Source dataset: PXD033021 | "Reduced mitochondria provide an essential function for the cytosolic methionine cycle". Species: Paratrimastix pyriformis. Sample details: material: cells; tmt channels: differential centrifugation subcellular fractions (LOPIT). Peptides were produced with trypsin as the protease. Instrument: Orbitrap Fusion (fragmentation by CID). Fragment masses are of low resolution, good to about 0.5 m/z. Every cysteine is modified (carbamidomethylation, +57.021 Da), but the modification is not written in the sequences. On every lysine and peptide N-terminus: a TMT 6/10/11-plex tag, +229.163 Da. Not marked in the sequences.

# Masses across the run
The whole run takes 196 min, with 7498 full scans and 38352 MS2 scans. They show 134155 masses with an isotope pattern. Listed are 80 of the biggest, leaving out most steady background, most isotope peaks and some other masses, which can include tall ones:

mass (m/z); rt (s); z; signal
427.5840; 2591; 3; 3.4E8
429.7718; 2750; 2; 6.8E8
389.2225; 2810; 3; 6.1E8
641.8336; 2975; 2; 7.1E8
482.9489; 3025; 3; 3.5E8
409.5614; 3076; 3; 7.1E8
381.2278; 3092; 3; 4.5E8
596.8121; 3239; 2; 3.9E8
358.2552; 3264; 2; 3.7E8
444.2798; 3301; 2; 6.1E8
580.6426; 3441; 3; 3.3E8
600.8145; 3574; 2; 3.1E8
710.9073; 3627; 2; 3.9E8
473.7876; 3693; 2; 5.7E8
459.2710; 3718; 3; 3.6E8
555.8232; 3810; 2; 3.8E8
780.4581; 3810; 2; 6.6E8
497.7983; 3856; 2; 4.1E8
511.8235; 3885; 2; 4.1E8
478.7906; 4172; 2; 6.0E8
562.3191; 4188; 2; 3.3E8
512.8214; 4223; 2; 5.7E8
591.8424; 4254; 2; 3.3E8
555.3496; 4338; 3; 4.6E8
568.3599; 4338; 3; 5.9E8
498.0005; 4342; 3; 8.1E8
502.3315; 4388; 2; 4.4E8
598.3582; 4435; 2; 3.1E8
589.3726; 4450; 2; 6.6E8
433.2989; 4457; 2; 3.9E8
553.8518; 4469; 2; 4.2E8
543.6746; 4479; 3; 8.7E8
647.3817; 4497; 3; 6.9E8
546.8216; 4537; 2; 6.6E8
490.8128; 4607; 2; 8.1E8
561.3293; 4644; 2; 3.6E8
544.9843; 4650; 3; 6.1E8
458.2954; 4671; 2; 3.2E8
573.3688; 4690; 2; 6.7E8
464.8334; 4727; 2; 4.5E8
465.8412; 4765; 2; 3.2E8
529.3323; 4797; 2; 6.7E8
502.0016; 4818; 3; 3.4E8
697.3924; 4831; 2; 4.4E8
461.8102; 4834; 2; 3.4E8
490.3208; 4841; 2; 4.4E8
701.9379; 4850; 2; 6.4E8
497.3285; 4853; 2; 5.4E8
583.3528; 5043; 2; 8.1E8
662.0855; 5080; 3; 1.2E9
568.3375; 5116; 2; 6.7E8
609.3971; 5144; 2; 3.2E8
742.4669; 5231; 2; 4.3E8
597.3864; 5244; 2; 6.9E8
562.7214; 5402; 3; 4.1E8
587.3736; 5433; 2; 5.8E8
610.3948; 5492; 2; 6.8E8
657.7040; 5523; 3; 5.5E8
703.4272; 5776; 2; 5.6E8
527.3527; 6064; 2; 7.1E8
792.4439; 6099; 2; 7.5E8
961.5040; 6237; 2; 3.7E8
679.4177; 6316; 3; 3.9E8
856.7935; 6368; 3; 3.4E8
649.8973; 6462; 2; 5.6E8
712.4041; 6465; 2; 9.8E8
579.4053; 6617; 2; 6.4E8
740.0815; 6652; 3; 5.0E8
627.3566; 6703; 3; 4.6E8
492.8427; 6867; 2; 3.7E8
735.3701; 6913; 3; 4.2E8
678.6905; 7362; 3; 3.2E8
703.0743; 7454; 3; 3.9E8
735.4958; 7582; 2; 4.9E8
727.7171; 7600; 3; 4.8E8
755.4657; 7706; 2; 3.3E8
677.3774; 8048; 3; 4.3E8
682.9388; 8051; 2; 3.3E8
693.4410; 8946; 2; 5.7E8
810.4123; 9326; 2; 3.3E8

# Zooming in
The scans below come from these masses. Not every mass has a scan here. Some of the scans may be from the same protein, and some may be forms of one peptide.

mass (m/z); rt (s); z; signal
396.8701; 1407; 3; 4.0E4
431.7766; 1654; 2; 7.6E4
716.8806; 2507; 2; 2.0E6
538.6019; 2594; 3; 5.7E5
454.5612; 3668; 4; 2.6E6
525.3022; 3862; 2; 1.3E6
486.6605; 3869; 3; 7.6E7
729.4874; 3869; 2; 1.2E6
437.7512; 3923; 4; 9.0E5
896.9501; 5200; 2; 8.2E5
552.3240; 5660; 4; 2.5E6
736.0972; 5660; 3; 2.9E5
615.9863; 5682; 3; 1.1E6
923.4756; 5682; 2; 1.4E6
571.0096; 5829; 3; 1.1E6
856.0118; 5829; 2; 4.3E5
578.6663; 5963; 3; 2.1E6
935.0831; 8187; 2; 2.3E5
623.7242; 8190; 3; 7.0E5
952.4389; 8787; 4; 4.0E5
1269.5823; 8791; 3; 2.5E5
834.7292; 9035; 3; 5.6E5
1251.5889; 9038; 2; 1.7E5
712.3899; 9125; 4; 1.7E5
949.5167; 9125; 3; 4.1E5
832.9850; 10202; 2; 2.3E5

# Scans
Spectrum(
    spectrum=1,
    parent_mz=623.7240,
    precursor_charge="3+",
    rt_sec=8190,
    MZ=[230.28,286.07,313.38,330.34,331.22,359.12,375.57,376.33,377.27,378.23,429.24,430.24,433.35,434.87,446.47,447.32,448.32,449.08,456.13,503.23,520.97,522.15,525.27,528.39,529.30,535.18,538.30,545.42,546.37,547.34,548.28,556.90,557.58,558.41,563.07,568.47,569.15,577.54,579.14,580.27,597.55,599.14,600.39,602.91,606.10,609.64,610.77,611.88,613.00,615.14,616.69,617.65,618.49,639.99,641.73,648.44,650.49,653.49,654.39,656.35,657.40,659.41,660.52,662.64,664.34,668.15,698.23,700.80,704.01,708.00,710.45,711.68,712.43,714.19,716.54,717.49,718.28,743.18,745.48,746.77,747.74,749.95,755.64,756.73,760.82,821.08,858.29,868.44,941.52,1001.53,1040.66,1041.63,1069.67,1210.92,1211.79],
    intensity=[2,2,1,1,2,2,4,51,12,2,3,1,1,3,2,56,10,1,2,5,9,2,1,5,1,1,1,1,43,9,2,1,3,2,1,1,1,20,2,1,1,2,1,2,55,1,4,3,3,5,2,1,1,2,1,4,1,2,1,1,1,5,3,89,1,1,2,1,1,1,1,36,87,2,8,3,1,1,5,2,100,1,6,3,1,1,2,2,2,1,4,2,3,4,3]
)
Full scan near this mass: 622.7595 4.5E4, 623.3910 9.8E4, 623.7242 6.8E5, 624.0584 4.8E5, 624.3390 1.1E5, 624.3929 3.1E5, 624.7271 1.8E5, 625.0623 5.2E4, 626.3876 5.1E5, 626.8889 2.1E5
Putative peptide: QQLGVLGDLGIVAK (99%)
From: DNA ligase (PAPYR_788, A0ABQ8UXC2)
Fragment ions: y1+ = 376.33; y2+ = 447.32; y3+ = 546.37; y4+ = 659.41; y5+ = 716.54; b5+ = 755.64; b8+ = 1040.66; b8++ = 520.97; b9++ = 577.54; b10++ = 606.10; b11++ = 662.64; b12++ = 711.68; b13++ = 747.74; y3-H2O+ = 528.39; b11-H2O++ = 653.49; y1+ 13C = 377.27; y2+ 13C = 448.32; y3-H2O+ 13C = 529.30; y3+ 13C = 547.34; y4+ 13C = 660.52; y5+ 13C = 717.49; b8+ 13C = 1041.63

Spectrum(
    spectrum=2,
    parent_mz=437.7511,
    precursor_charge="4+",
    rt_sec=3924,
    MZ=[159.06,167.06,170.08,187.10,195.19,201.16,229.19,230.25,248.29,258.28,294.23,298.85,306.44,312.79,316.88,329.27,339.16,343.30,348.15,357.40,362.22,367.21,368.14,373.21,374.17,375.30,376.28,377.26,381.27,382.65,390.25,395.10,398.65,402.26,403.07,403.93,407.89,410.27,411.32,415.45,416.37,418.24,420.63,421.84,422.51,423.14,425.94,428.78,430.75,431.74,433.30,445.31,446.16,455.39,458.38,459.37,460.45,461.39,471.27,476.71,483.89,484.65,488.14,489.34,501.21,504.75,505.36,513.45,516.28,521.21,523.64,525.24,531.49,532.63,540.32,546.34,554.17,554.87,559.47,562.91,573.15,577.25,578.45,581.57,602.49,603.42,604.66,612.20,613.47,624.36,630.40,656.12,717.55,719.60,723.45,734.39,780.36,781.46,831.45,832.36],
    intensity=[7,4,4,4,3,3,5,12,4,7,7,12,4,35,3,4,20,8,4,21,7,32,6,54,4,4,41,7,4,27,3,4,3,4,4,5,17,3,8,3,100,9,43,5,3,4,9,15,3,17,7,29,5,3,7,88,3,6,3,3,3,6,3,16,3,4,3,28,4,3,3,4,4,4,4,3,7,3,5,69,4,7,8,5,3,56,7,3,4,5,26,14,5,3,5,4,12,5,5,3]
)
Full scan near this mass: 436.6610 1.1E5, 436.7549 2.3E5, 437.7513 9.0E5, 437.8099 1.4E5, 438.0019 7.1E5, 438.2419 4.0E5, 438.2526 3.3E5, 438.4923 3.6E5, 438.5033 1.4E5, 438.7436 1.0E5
Putative peptide: HAWVGHPMNLK (99%)
From: Thiol-disulfide oxidoreductase ResA (PAPYR_6216, A0ABQ8UIR7)
Fragment ions: y1+ = 376.28; y2+ = 489.34; y3+ = 603.42; y4+ = 734.39; y5+ = 831.45; y5++ = 416.37; y7++ = 513.45; y8++ = 562.91; y9++ = 656.12; b1+ = 367.21; b3+ = 624.36; b3++ = 312.79; b4+ = 723.45; b5+ = 780.36; b6++ = 459.37; b9++ = 630.40; b9+++ = 420.63; a2+ = 410.27; a1+ or b7+++ = 339.16; imm. W = 159.06; b1+ 13C = 368.14; y1+ 13C = 377.26; b5+ 13C = 781.46; y5+ 13C = 832.36

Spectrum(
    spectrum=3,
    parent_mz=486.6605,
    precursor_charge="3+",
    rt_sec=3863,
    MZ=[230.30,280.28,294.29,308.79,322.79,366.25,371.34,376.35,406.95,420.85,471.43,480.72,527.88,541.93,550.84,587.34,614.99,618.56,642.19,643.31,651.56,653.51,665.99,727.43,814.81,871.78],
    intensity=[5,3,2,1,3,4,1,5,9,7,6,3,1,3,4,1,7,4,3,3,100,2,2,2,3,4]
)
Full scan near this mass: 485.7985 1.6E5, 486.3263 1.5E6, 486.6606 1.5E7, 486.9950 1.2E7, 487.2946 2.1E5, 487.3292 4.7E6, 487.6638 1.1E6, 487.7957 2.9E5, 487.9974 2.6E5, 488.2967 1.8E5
Putative peptide: KGPVEIK (90%)
From: Thiol-disulfide oxidoreductase ResA (PAPYR_6216, A0ABQ8UIR7)
Fragment ions: y1+ = 376.35; y3+ = 618.56; y5+ = 814.81; y6+ = 871.78; b1++ = 294.29; b2++ = 322.79; b4++ = 420.85; b6++ = 541.93; y2-H2O+ = 471.43

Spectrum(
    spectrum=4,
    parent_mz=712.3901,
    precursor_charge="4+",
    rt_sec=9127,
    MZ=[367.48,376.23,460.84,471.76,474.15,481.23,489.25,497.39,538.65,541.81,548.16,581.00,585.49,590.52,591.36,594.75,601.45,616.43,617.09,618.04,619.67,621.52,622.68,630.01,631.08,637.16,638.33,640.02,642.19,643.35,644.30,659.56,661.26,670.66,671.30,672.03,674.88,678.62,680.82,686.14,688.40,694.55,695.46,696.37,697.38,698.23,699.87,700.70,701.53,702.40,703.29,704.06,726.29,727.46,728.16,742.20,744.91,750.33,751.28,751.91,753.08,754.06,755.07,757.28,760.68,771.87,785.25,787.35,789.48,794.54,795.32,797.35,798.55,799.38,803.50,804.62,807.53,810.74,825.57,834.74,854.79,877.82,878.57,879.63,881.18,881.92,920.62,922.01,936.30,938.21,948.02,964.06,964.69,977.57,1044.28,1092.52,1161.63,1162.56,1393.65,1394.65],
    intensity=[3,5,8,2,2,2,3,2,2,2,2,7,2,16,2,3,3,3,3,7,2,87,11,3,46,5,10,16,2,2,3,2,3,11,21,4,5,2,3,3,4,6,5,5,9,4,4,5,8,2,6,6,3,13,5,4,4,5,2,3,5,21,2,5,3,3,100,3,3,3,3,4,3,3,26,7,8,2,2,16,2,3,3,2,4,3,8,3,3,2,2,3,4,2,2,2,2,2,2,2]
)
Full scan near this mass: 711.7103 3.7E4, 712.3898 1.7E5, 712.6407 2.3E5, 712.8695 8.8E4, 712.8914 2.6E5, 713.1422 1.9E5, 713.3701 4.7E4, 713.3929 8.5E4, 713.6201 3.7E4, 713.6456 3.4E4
Putative peptide: DYLEGLGDSVDLVPIAGYLGHGK (99%)
From: DNA ligase (PAPYR_788, A0ABQ8UXC2)
Fragment ions: y11++ = 671.30; y12++ = 727.46; y13++ = 785.25; y14++ = 834.74; b3+ = 621.52; b5+ = 807.53; b6+ = 920.62; b6++ = 460.84; b7+ = 977.57; b9++ = 590.52; b10++ = 640.02; b11++ = 697.38; b12++ = 754.06; b13++ = 803.50; b10-H2O++ = 631.08; b3+ 13C = 622.68

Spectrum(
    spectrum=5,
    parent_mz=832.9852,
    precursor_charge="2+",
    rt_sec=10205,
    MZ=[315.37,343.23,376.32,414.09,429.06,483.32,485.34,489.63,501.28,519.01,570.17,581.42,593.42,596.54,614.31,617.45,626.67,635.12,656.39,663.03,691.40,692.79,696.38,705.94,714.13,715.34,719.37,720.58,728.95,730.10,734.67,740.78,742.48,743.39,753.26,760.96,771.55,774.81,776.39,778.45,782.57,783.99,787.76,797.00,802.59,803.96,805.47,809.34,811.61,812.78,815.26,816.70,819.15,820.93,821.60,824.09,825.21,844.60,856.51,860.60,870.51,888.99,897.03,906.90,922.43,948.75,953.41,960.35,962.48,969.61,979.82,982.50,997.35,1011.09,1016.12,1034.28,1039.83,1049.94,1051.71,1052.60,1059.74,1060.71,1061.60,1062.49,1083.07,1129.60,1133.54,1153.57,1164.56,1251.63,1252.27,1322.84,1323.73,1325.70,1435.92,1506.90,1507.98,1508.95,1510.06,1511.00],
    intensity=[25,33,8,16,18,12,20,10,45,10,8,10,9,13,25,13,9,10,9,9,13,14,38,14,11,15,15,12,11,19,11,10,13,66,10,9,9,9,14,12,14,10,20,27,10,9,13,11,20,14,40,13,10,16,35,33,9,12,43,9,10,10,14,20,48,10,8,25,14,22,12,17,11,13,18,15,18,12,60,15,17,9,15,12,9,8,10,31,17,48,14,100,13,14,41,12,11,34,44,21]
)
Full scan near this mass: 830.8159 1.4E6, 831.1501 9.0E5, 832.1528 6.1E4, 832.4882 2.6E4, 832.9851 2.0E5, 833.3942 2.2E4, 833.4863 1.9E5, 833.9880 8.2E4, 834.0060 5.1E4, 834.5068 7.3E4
Putative peptide: LASIELLCTLFR (99%)
From: DNA ligase (PAPYR_788, A0ABQ8UXC2)
Fragment ions: y5+ = 696.38; y6+ = 809.34; y7+ = 922.43; y8+ = 1051.71; y9+ = 1164.56; y10+ = 1251.63; y11+ = 1322.84; b1+ = 343.23; b3+ = 501.28; b4+ = 614.31; b5+ = 743.39; b6+ = 856.51; b7+ = 969.61; b8+ = 1129.60; b3-H2O+ = 483.32; b10-H2O+ = 1325.70; a5+ = 715.34; prec-H2O++ = 824.09; y8+ 13C = 1052.60; y11+ 13C = 1323.73

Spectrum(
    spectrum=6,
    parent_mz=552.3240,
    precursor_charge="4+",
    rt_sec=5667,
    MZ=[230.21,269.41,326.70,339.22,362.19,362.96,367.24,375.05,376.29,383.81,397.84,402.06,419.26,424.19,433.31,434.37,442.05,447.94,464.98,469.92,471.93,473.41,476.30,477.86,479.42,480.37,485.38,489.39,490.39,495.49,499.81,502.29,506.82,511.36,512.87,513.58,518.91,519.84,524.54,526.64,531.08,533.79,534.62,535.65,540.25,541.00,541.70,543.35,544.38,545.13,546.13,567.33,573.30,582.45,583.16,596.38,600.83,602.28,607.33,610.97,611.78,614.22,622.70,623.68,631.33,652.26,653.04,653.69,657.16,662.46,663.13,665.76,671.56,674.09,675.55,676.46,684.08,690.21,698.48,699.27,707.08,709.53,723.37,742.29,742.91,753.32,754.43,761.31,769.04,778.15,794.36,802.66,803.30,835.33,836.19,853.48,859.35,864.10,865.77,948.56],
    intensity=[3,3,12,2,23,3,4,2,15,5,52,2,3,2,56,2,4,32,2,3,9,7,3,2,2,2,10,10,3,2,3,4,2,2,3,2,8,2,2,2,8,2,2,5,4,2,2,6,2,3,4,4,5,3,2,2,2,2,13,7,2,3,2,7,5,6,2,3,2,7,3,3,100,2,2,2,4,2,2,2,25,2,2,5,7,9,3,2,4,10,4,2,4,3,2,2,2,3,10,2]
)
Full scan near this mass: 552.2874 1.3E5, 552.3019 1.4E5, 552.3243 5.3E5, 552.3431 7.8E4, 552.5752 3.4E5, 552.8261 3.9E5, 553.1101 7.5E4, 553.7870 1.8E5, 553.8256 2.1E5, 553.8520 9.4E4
Putative peptide: HLGDAAAPIQHLTYLK (99%)
From: Thiol-disulfide oxidoreductase ResA (PAPYR_6216, A0ABQ8UIR7)
Fragment ions: y1+ = 376.29; y2+ = 489.39; y4+ = 753.32; y9++ = 671.56; y10++ = 707.08; y10+++ = 471.93; y14++ = 864.10; b1+ = 367.24; b2+ = 480.37; b5+ = 723.37; b5++ = 362.19; b6+ = 794.36; b6++ = 397.84; b7++ = 433.31; b12+++ = 485.38; b4++ or y3++ = 326.70; b11+++ or y9+++ = 447.94; y12+++ or b13+++ = 518.91; y12++ or b13++ = 778.15; y2+ 13C = 490.39; y4+ 13C = 754.43

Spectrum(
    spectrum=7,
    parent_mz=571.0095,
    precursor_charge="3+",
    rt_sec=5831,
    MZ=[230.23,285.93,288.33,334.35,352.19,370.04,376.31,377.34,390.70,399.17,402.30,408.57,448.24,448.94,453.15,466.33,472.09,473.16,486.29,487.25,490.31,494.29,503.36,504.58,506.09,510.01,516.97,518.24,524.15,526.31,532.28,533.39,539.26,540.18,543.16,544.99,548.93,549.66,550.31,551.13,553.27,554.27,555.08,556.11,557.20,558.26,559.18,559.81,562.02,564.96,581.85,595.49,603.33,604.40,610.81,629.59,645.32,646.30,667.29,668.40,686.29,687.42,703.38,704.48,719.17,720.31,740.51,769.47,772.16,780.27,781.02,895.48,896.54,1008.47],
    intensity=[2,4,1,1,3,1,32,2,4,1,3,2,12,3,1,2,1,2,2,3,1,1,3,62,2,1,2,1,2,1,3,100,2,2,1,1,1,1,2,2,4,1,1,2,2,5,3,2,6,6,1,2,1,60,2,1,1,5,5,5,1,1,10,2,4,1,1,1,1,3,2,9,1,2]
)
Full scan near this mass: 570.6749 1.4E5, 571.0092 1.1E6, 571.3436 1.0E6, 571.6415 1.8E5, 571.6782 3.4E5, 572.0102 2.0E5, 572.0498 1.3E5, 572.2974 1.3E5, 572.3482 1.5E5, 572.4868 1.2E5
Putative peptide: TAPPALDLGAAQK (99%)
From: DNA ligase (PAPYR_788, A0ABQ8UXC2)
Fragment ions: y1+ = 376.31; y5+ = 703.38; y5++ = 352.19; b2+ = 402.30; b5+ = 667.29; b6+ = 780.27; b6++ = 390.70; b7+ = 895.48; b7++ = 448.24; b8+ = 1008.47; b9++ = 533.39; b11++ = 604.40; b12++ = 668.40; y2-NH3+ = 487.25; b10-H2O++ = 559.81; b8++ or y2+ = 504.58; y1+ 13C = 377.34; y5+ 13C = 704.48; b7+ 13C = 896.54

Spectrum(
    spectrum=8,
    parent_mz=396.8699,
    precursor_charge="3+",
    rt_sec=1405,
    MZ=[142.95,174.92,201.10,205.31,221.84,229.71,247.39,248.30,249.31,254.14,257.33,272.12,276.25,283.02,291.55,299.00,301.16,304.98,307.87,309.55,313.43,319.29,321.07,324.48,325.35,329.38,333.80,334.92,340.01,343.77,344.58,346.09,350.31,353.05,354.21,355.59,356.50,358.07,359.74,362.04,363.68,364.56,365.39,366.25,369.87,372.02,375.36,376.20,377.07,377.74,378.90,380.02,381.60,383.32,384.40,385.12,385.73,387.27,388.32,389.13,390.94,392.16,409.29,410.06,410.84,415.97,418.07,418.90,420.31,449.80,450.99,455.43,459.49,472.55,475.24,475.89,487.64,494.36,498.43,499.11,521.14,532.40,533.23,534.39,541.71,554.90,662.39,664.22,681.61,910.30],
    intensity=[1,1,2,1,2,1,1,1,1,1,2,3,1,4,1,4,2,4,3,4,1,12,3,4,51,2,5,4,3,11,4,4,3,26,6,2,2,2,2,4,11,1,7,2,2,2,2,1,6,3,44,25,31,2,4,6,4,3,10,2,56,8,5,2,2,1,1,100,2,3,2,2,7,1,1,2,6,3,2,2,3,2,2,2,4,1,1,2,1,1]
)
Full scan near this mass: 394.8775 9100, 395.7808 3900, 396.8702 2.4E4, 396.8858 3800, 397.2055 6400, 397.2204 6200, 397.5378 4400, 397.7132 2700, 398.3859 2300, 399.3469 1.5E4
Putative peptide: unknown

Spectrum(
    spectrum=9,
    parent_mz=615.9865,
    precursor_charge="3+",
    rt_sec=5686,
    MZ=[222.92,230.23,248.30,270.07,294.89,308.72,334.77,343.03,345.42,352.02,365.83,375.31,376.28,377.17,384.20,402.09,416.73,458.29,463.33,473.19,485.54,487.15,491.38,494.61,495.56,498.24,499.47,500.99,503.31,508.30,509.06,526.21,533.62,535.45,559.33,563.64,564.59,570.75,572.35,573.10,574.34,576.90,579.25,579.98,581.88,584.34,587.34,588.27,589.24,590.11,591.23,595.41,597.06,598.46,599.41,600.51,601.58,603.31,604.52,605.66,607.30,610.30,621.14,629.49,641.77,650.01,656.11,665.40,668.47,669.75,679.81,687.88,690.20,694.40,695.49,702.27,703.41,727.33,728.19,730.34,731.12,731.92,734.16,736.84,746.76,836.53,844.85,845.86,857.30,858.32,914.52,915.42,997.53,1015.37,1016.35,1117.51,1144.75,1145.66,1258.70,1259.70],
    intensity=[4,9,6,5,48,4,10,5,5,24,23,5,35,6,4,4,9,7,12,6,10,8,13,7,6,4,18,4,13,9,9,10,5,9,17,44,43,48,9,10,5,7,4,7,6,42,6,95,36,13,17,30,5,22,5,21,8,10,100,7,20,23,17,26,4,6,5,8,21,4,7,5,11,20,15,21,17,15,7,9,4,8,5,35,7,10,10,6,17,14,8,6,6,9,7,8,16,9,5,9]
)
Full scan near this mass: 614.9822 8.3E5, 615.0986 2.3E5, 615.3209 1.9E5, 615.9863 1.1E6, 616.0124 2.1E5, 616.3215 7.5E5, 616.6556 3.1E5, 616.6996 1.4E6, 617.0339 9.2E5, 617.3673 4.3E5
Putative peptide: LGYMYGTENPDK (98%)
From: Nuclear protein localization protein 4 (PAPYR_5351, A0ABQ8UJ45)
Fragment ions: y1+ = 376.28; y2+ = 491.38; y3+ = 588.27; y3++ = 294.89; y4+ = 702.27; y8++ = 576.90; b4+ = 694.40; b5+ = 857.30; b6+ = 914.52; b7+ = 1015.37; b7++ = 508.30; b8++ = 573.10; b9+ = 1258.70; y2-H2O+ = 473.19; b7-H2O++ = 499.47; a3+ = 535.45; b8-H2O++ or b3+ = 563.64; prec-H2O+++ = 610.30; y1+ 13C = 377.17; y3+ 13C = 589.24; b6+ 13C = 915.42; b7+ 13C = 1016.35

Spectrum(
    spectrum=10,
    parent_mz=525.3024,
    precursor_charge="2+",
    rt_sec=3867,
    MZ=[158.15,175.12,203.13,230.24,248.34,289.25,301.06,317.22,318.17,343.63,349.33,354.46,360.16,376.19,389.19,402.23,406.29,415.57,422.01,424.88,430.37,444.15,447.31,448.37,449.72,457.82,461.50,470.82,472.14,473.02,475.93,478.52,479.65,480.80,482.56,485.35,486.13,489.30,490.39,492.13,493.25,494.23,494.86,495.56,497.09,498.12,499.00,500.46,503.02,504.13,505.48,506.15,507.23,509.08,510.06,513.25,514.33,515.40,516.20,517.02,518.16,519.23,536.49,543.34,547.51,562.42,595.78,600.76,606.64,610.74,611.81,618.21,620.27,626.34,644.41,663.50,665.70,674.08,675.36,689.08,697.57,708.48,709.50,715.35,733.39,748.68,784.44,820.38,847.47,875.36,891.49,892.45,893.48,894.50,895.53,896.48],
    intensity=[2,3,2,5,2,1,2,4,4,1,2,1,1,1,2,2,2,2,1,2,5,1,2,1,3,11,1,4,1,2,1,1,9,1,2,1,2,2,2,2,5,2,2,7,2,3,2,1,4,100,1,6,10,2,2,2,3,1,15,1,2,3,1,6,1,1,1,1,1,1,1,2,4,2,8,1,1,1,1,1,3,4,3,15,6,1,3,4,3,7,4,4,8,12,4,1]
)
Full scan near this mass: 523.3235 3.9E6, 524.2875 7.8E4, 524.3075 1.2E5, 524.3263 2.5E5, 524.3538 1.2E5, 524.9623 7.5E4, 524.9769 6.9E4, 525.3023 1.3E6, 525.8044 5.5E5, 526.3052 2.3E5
Putative peptide: SLLTACR (99%)
From: DNA ligase (PAPYR_788, A0ABQ8UXC2)
Fragment ions: y1+ = 175.12; y4+ = 507.23; y5+ = 620.27; y6+ = 733.39; b1+ = 317.22; b2+ = 430.37; b3+ = 543.34; b4+ = 644.41; y3-NH3+ = 389.19; y4-H2O+ = 489.30; b4-H2O+ = 626.34; a6+ = 847.47; b5+ or y6-H2O+ = 715.35; prec-H2O++ = 516.20

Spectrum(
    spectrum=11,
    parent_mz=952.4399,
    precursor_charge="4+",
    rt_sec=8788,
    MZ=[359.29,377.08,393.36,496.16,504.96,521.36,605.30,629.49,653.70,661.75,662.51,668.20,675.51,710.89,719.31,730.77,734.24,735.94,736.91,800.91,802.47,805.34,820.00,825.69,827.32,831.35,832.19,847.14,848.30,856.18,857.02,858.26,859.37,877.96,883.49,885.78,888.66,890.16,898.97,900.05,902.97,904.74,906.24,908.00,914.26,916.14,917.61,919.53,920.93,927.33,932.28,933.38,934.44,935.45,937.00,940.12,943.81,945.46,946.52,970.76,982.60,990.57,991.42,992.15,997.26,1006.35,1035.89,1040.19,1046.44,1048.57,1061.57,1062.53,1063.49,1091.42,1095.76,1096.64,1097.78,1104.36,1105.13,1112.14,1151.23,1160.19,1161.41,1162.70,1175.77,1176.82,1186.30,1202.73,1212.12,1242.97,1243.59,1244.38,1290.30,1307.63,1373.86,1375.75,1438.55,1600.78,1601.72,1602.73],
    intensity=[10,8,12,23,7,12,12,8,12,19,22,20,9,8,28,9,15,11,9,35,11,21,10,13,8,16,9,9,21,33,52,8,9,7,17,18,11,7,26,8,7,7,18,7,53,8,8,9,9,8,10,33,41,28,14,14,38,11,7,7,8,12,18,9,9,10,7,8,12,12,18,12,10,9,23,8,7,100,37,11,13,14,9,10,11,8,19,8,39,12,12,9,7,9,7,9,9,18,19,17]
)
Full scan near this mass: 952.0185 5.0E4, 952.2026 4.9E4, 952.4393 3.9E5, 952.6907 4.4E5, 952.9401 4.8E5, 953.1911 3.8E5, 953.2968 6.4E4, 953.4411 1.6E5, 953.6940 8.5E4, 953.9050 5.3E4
Putative peptide: EFVEAQGANM[+15.9949]DYPVAIDPSGYM[+15.9949]NTNYFQAFR (99%)
From: Thiol-disulfide oxidoreductase ResA (PAPYR_6216, A0ABQ8UIR7)
Fragment ions: y4+ = 521.36; y5+ = 668.20; y6+ = 831.35; y7+ = 945.46; y8+ = 1046.44; y11++ = 735.94; y14++ = 856.18; y15++ = 914.26; y16++ = 970.76; y17++ = 1006.35; y19++ = 1104.36; y21++ = 1242.97; y23++ = 1373.86; b1+ = 359.29; b3+ = 605.30; b4+ = 734.24; b5+ = 805.34; b6+ = 933.38; b7+ = 990.57; b8+ = 1061.57; b12+ = 1600.78; b12++ = 800.91; b15++ = 934.44; b17++ = 1048.57; y7-H2O+ = 927.33; y15-H2O++ = 904.74; b20-H2O++ or y9+ = 1160.19; y10+ or y22-H2O++ = 1307.63; y6+ 13C = 832.19; y7+ 13C = 946.52; b8+ 13C = 1062.53

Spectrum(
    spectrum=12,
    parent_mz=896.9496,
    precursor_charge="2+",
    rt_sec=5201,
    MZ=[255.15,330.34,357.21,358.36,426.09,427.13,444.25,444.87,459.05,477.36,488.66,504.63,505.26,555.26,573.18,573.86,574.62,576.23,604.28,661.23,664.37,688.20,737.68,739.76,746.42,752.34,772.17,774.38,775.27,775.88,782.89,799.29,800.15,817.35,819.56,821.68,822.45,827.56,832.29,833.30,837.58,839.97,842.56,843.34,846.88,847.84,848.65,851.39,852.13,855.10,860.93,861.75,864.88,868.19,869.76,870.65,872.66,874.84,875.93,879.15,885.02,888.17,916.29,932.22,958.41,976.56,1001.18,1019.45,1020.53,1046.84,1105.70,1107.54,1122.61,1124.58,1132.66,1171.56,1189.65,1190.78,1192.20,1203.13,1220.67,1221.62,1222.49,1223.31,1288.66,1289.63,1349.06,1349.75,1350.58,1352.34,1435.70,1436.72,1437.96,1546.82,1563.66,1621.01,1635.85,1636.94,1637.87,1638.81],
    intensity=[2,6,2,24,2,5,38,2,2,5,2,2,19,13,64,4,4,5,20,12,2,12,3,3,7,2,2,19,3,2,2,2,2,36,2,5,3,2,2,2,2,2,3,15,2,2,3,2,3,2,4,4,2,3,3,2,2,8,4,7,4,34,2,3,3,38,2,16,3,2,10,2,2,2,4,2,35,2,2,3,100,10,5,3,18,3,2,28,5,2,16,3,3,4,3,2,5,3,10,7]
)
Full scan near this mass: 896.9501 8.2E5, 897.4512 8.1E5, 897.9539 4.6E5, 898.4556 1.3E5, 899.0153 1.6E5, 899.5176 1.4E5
Putative peptide: QFVGISDEDEPTAR (99%)
From: Thiol-disulfide oxidoreductase ResA (PAPYR_6216, A0ABQ8UIR7)
Fragment ions: y4+ = 444.25; y5+ = 573.18; y6+ = 688.20; y7+ = 817.35; y9+ = 1019.45; y10+ = 1132.66; y11+ = 1189.65; y12+ = 1288.66; y13+ = 1435.70; b1+ = 358.36; b2+ = 505.26; b3+ = 604.28; b4+ = 661.23; b5+ = 774.38; b7+ = 976.56; b8+ = 1105.70; b9+ = 1220.67; b10+ = 1349.75; y5-H2O+ = 555.26; b6-H2O+ = 843.34; b7-H2O+ = 958.41; a2+ = 477.36; a5+ = 746.42; prec-H2O++ = 888.17; b5+ 13C = 775.27; y9+ 13C = 1020.53; y11+ 13C = 1190.78; b9+ 13C = 1221.62; y12+ 13C = 1289.63; b10+ 13C = 1350.58; y13+ 13C = 1436.72

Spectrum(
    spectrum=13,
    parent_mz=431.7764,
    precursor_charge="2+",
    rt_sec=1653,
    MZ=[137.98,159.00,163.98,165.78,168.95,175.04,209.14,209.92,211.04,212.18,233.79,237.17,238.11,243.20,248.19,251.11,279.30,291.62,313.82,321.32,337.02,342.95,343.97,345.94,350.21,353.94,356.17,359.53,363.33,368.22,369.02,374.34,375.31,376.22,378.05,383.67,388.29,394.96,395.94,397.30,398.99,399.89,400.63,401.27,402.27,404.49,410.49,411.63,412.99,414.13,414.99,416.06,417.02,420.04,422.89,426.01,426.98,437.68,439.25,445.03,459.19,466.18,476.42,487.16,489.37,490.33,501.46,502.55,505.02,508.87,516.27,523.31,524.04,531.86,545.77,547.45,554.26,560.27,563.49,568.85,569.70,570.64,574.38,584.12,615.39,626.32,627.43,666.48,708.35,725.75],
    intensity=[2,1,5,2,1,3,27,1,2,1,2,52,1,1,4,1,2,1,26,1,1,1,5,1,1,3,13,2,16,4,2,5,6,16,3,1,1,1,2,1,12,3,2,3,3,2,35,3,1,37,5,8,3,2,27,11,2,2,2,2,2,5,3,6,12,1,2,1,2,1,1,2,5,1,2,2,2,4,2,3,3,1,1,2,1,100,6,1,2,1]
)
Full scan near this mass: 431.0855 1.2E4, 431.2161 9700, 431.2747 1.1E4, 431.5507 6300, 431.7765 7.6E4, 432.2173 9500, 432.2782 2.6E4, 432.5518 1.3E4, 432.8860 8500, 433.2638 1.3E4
Putative peptide: no confident match

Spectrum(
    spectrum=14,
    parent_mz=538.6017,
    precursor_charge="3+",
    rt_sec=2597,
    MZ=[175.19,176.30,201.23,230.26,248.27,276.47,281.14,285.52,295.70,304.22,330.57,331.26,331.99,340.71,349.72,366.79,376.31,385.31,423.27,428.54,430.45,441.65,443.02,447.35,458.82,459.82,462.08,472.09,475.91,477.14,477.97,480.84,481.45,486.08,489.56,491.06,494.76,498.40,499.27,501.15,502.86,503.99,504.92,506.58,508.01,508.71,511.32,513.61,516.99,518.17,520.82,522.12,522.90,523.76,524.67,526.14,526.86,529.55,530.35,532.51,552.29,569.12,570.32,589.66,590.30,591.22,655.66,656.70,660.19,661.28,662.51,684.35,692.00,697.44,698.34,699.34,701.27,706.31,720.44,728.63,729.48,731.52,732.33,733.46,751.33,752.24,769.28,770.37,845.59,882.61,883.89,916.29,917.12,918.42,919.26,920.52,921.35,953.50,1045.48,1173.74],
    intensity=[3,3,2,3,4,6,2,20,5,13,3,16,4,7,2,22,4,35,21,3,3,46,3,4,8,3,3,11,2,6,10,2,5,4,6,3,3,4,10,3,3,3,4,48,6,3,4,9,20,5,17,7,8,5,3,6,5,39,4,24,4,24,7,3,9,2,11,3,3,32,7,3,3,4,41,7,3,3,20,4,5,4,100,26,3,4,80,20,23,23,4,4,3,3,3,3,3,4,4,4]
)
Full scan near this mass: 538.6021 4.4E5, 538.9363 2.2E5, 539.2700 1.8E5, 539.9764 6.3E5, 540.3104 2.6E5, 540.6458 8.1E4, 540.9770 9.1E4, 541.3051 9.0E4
Putative peptide: AECAAIAEQHER (99%)
From: Uncharacterized protein (PAPYR_4671, A0ABQ8UJG6)
Fragment ions: y1+ = 175.19; y2+ = 304.22; y4+ = 569.12; y4++ = 285.52; y5+ = 698.34; y6+ = 769.28; y6++ = 385.31; y7+ = 882.61; y7++ = 441.65; y8+ = 953.50; b3+ = 590.30; b4+ = 661.28; b4++ = 331.26; b5+ = 732.33; b5++ = 366.79; b6+ = 845.59; b7++ = 458.82; b8+ = 1045.48; b9+ = 1173.74; b10++ = 655.66; b11++ = 720.44; b6++ or y3-H2O+ = 423.27; b3+ 13C = 591.22; y5+ 13C = 699.34; b5+ 13C = 733.46; y6+ 13C = 770.37

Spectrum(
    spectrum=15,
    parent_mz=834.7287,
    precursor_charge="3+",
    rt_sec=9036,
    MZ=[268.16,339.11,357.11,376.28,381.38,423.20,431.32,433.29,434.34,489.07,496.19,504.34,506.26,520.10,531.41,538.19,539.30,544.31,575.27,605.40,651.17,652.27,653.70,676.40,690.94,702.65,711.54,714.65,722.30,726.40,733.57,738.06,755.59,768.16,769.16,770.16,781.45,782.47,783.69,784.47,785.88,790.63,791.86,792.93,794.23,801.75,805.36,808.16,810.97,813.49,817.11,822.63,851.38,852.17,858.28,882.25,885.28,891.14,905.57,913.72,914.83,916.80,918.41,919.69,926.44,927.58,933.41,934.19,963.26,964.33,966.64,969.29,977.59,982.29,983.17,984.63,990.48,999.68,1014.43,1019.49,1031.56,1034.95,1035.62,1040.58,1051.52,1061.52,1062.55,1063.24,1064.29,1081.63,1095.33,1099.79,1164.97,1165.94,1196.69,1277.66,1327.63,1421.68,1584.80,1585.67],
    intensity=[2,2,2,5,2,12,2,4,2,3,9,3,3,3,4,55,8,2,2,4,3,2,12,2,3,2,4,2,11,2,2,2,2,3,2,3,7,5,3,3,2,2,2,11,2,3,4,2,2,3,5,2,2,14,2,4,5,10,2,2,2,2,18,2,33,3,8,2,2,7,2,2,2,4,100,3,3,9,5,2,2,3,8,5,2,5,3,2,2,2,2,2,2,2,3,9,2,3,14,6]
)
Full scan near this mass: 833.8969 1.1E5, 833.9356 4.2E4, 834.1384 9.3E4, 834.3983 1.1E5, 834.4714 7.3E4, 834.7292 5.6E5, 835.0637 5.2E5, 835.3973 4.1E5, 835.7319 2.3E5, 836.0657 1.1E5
Against scan 11, the neutral mass is about 1304.57 Da lighter. Shared peaks include scan 11's b3+, b5+, b6+, b7+ and b8+.
Putative peptide: EFVEAQGANMDYPVAIDPSGY (99%)
From: Thiol-disulfide oxidoreductase ResA (PAPYR_6216, A0ABQ8UIR7)
Fragment ions: y4+ = 423.20; y5+ = 538.19; y6+ = 651.17; y7+ = 722.30; y9+ = 918.41; y10+ = 1081.63; y12+ = 1327.63; b2+ = 506.26; b3+ = 605.40; b5+ = 805.36; b6+ = 933.41; b7+ = 990.48; b7++ = 496.19; b8+ = 1061.52; b10++ = 653.70; b11+ = 1421.68; b12+ = 1584.80; b12++ = 792.93; b14++ = 891.14; b15++ = 926.44; b16++ = 983.17; b17++ = 1040.58; y5+ 13C = 539.30; b8+ 13C = 1062.55; b12+ 13C = 1585.67

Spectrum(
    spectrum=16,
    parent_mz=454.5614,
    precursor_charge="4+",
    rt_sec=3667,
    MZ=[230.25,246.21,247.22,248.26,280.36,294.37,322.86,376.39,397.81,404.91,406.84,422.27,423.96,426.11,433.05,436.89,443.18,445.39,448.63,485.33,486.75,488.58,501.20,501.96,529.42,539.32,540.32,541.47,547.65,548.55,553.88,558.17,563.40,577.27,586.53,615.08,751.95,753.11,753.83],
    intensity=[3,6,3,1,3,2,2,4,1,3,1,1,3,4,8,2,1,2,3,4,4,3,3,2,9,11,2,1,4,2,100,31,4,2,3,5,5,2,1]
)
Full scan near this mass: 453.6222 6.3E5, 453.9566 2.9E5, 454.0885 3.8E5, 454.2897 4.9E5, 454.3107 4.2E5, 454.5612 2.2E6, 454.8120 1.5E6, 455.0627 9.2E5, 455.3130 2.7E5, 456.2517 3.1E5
Putative peptide: KGPVEIKK (90%)
From: Thiol-disulfide oxidoreductase ResA (PAPYR_6216, A0ABQ8UIR7)
Fragment ions: y1+ = 376.39; y4++ = 488.58; y6++ = 586.53; y7++ = 615.08; b5++ = 485.33

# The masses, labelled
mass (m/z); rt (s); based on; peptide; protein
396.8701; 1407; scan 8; unknown; -
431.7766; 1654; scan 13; unknown; -
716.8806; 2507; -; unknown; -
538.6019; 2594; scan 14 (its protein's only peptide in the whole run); AECAAIAEQHER; Uncharacterized protein (A0ABQ8UJG6) (rests on one peptide)
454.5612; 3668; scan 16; KGPVEIKK; Thiol-disulfide oxidoreductase ResA (A0ABQ8UIR7)
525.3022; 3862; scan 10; SLLTACR; DNA ligase (A0ABQ8UXC2)
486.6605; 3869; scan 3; KGPVEIK; Thiol-disulfide oxidoreductase ResA (A0ABQ8UIR7)
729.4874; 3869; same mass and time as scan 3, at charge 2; KGPVEIK; Thiol-disulfide oxidoreductase ResA (A0ABQ8UIR7)
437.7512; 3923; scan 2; HAWVGHPMNLK; Thiol-disulfide oxidoreductase ResA (A0ABQ8UIR7)
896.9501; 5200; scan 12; QFVGISDEDEPTAR; Thiol-disulfide oxidoreductase ResA (A0ABQ8UIR7)
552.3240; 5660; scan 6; HLGDAAAPIQHLTYLK; Thiol-disulfide oxidoreductase ResA (A0ABQ8UIR7)
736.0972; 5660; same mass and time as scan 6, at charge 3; HLGDAAAPIQHLTYLK; Thiol-disulfide oxidoreductase ResA (A0ABQ8UIR7)
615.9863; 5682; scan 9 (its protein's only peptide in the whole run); LGYMYGTENPDK; Nuclear protein localization protein 4 (A0ABQ8UJ45) (rests on one peptide)
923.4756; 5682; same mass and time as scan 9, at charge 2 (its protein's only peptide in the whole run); LGYMYGTENPDK; Nuclear protein localization protein 4 (A0ABQ8UJ45) (rests on one peptide)
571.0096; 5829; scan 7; TAPPALDLGAAQK; DNA ligase (A0ABQ8UXC2)
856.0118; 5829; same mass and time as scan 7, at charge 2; TAPPALDLGAAQK; DNA ligase (A0ABQ8UXC2)
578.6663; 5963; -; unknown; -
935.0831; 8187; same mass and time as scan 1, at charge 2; QQLGVLGDLGIVAK; DNA ligase (A0ABQ8UXC2)
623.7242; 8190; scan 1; QQLGVLGDLGIVAK; DNA ligase (A0ABQ8UXC2)
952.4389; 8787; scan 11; EFVEAQGANM[+15.9949]DYPVAIDPSGYM[+15.9949]NTNYFQAFR; Thiol-disulfide oxidoreductase ResA (A0ABQ8UIR7)
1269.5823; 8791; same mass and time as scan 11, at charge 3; EFVEAQGANM[+15.9949]DYPVAIDPSGYM[+15.9949]NTNYFQAFR; Thiol-disulfide oxidoreductase ResA (A0ABQ8UIR7)
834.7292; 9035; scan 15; EFVEAQGANMDYPVAIDPSGY; Thiol-disulfide oxidoreductase ResA (A0ABQ8UIR7)
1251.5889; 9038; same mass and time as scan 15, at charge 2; EFVEAQGANMDYPVAIDPSGY; Thiol-disulfide oxidoreductase ResA (A0ABQ8UIR7)
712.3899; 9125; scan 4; DYLEGLGDSVDLVPIAGYLGHGK; DNA ligase (A0ABQ8UXC2)
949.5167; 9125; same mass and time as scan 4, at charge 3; DYLEGLGDSVDLVPIAGYLGHGK; DNA ligase (A0ABQ8UXC2)
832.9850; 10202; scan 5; LASIELLCTLFR; DNA ligase (A0ABQ8UXC2)

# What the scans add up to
- Scans 1, 4, 5, 7 and 10: 5 peptides of DNA ligase (PAPYR_788, A0ABQ8UXC2). These scans cover residues 820-831, 885-898, 993-999, 1069-1081 and 1347-1369 of its 1524 residues.
- Scans 2, 3, 6, 11, 12, 15 and 16: 7 peptides of Thiol-disulfide oxidoreductase ResA (PAPYR_6216, A0ABQ8UIR7). These scans cover residues 121-144, 178-222 and 238-248 of its 877 residues.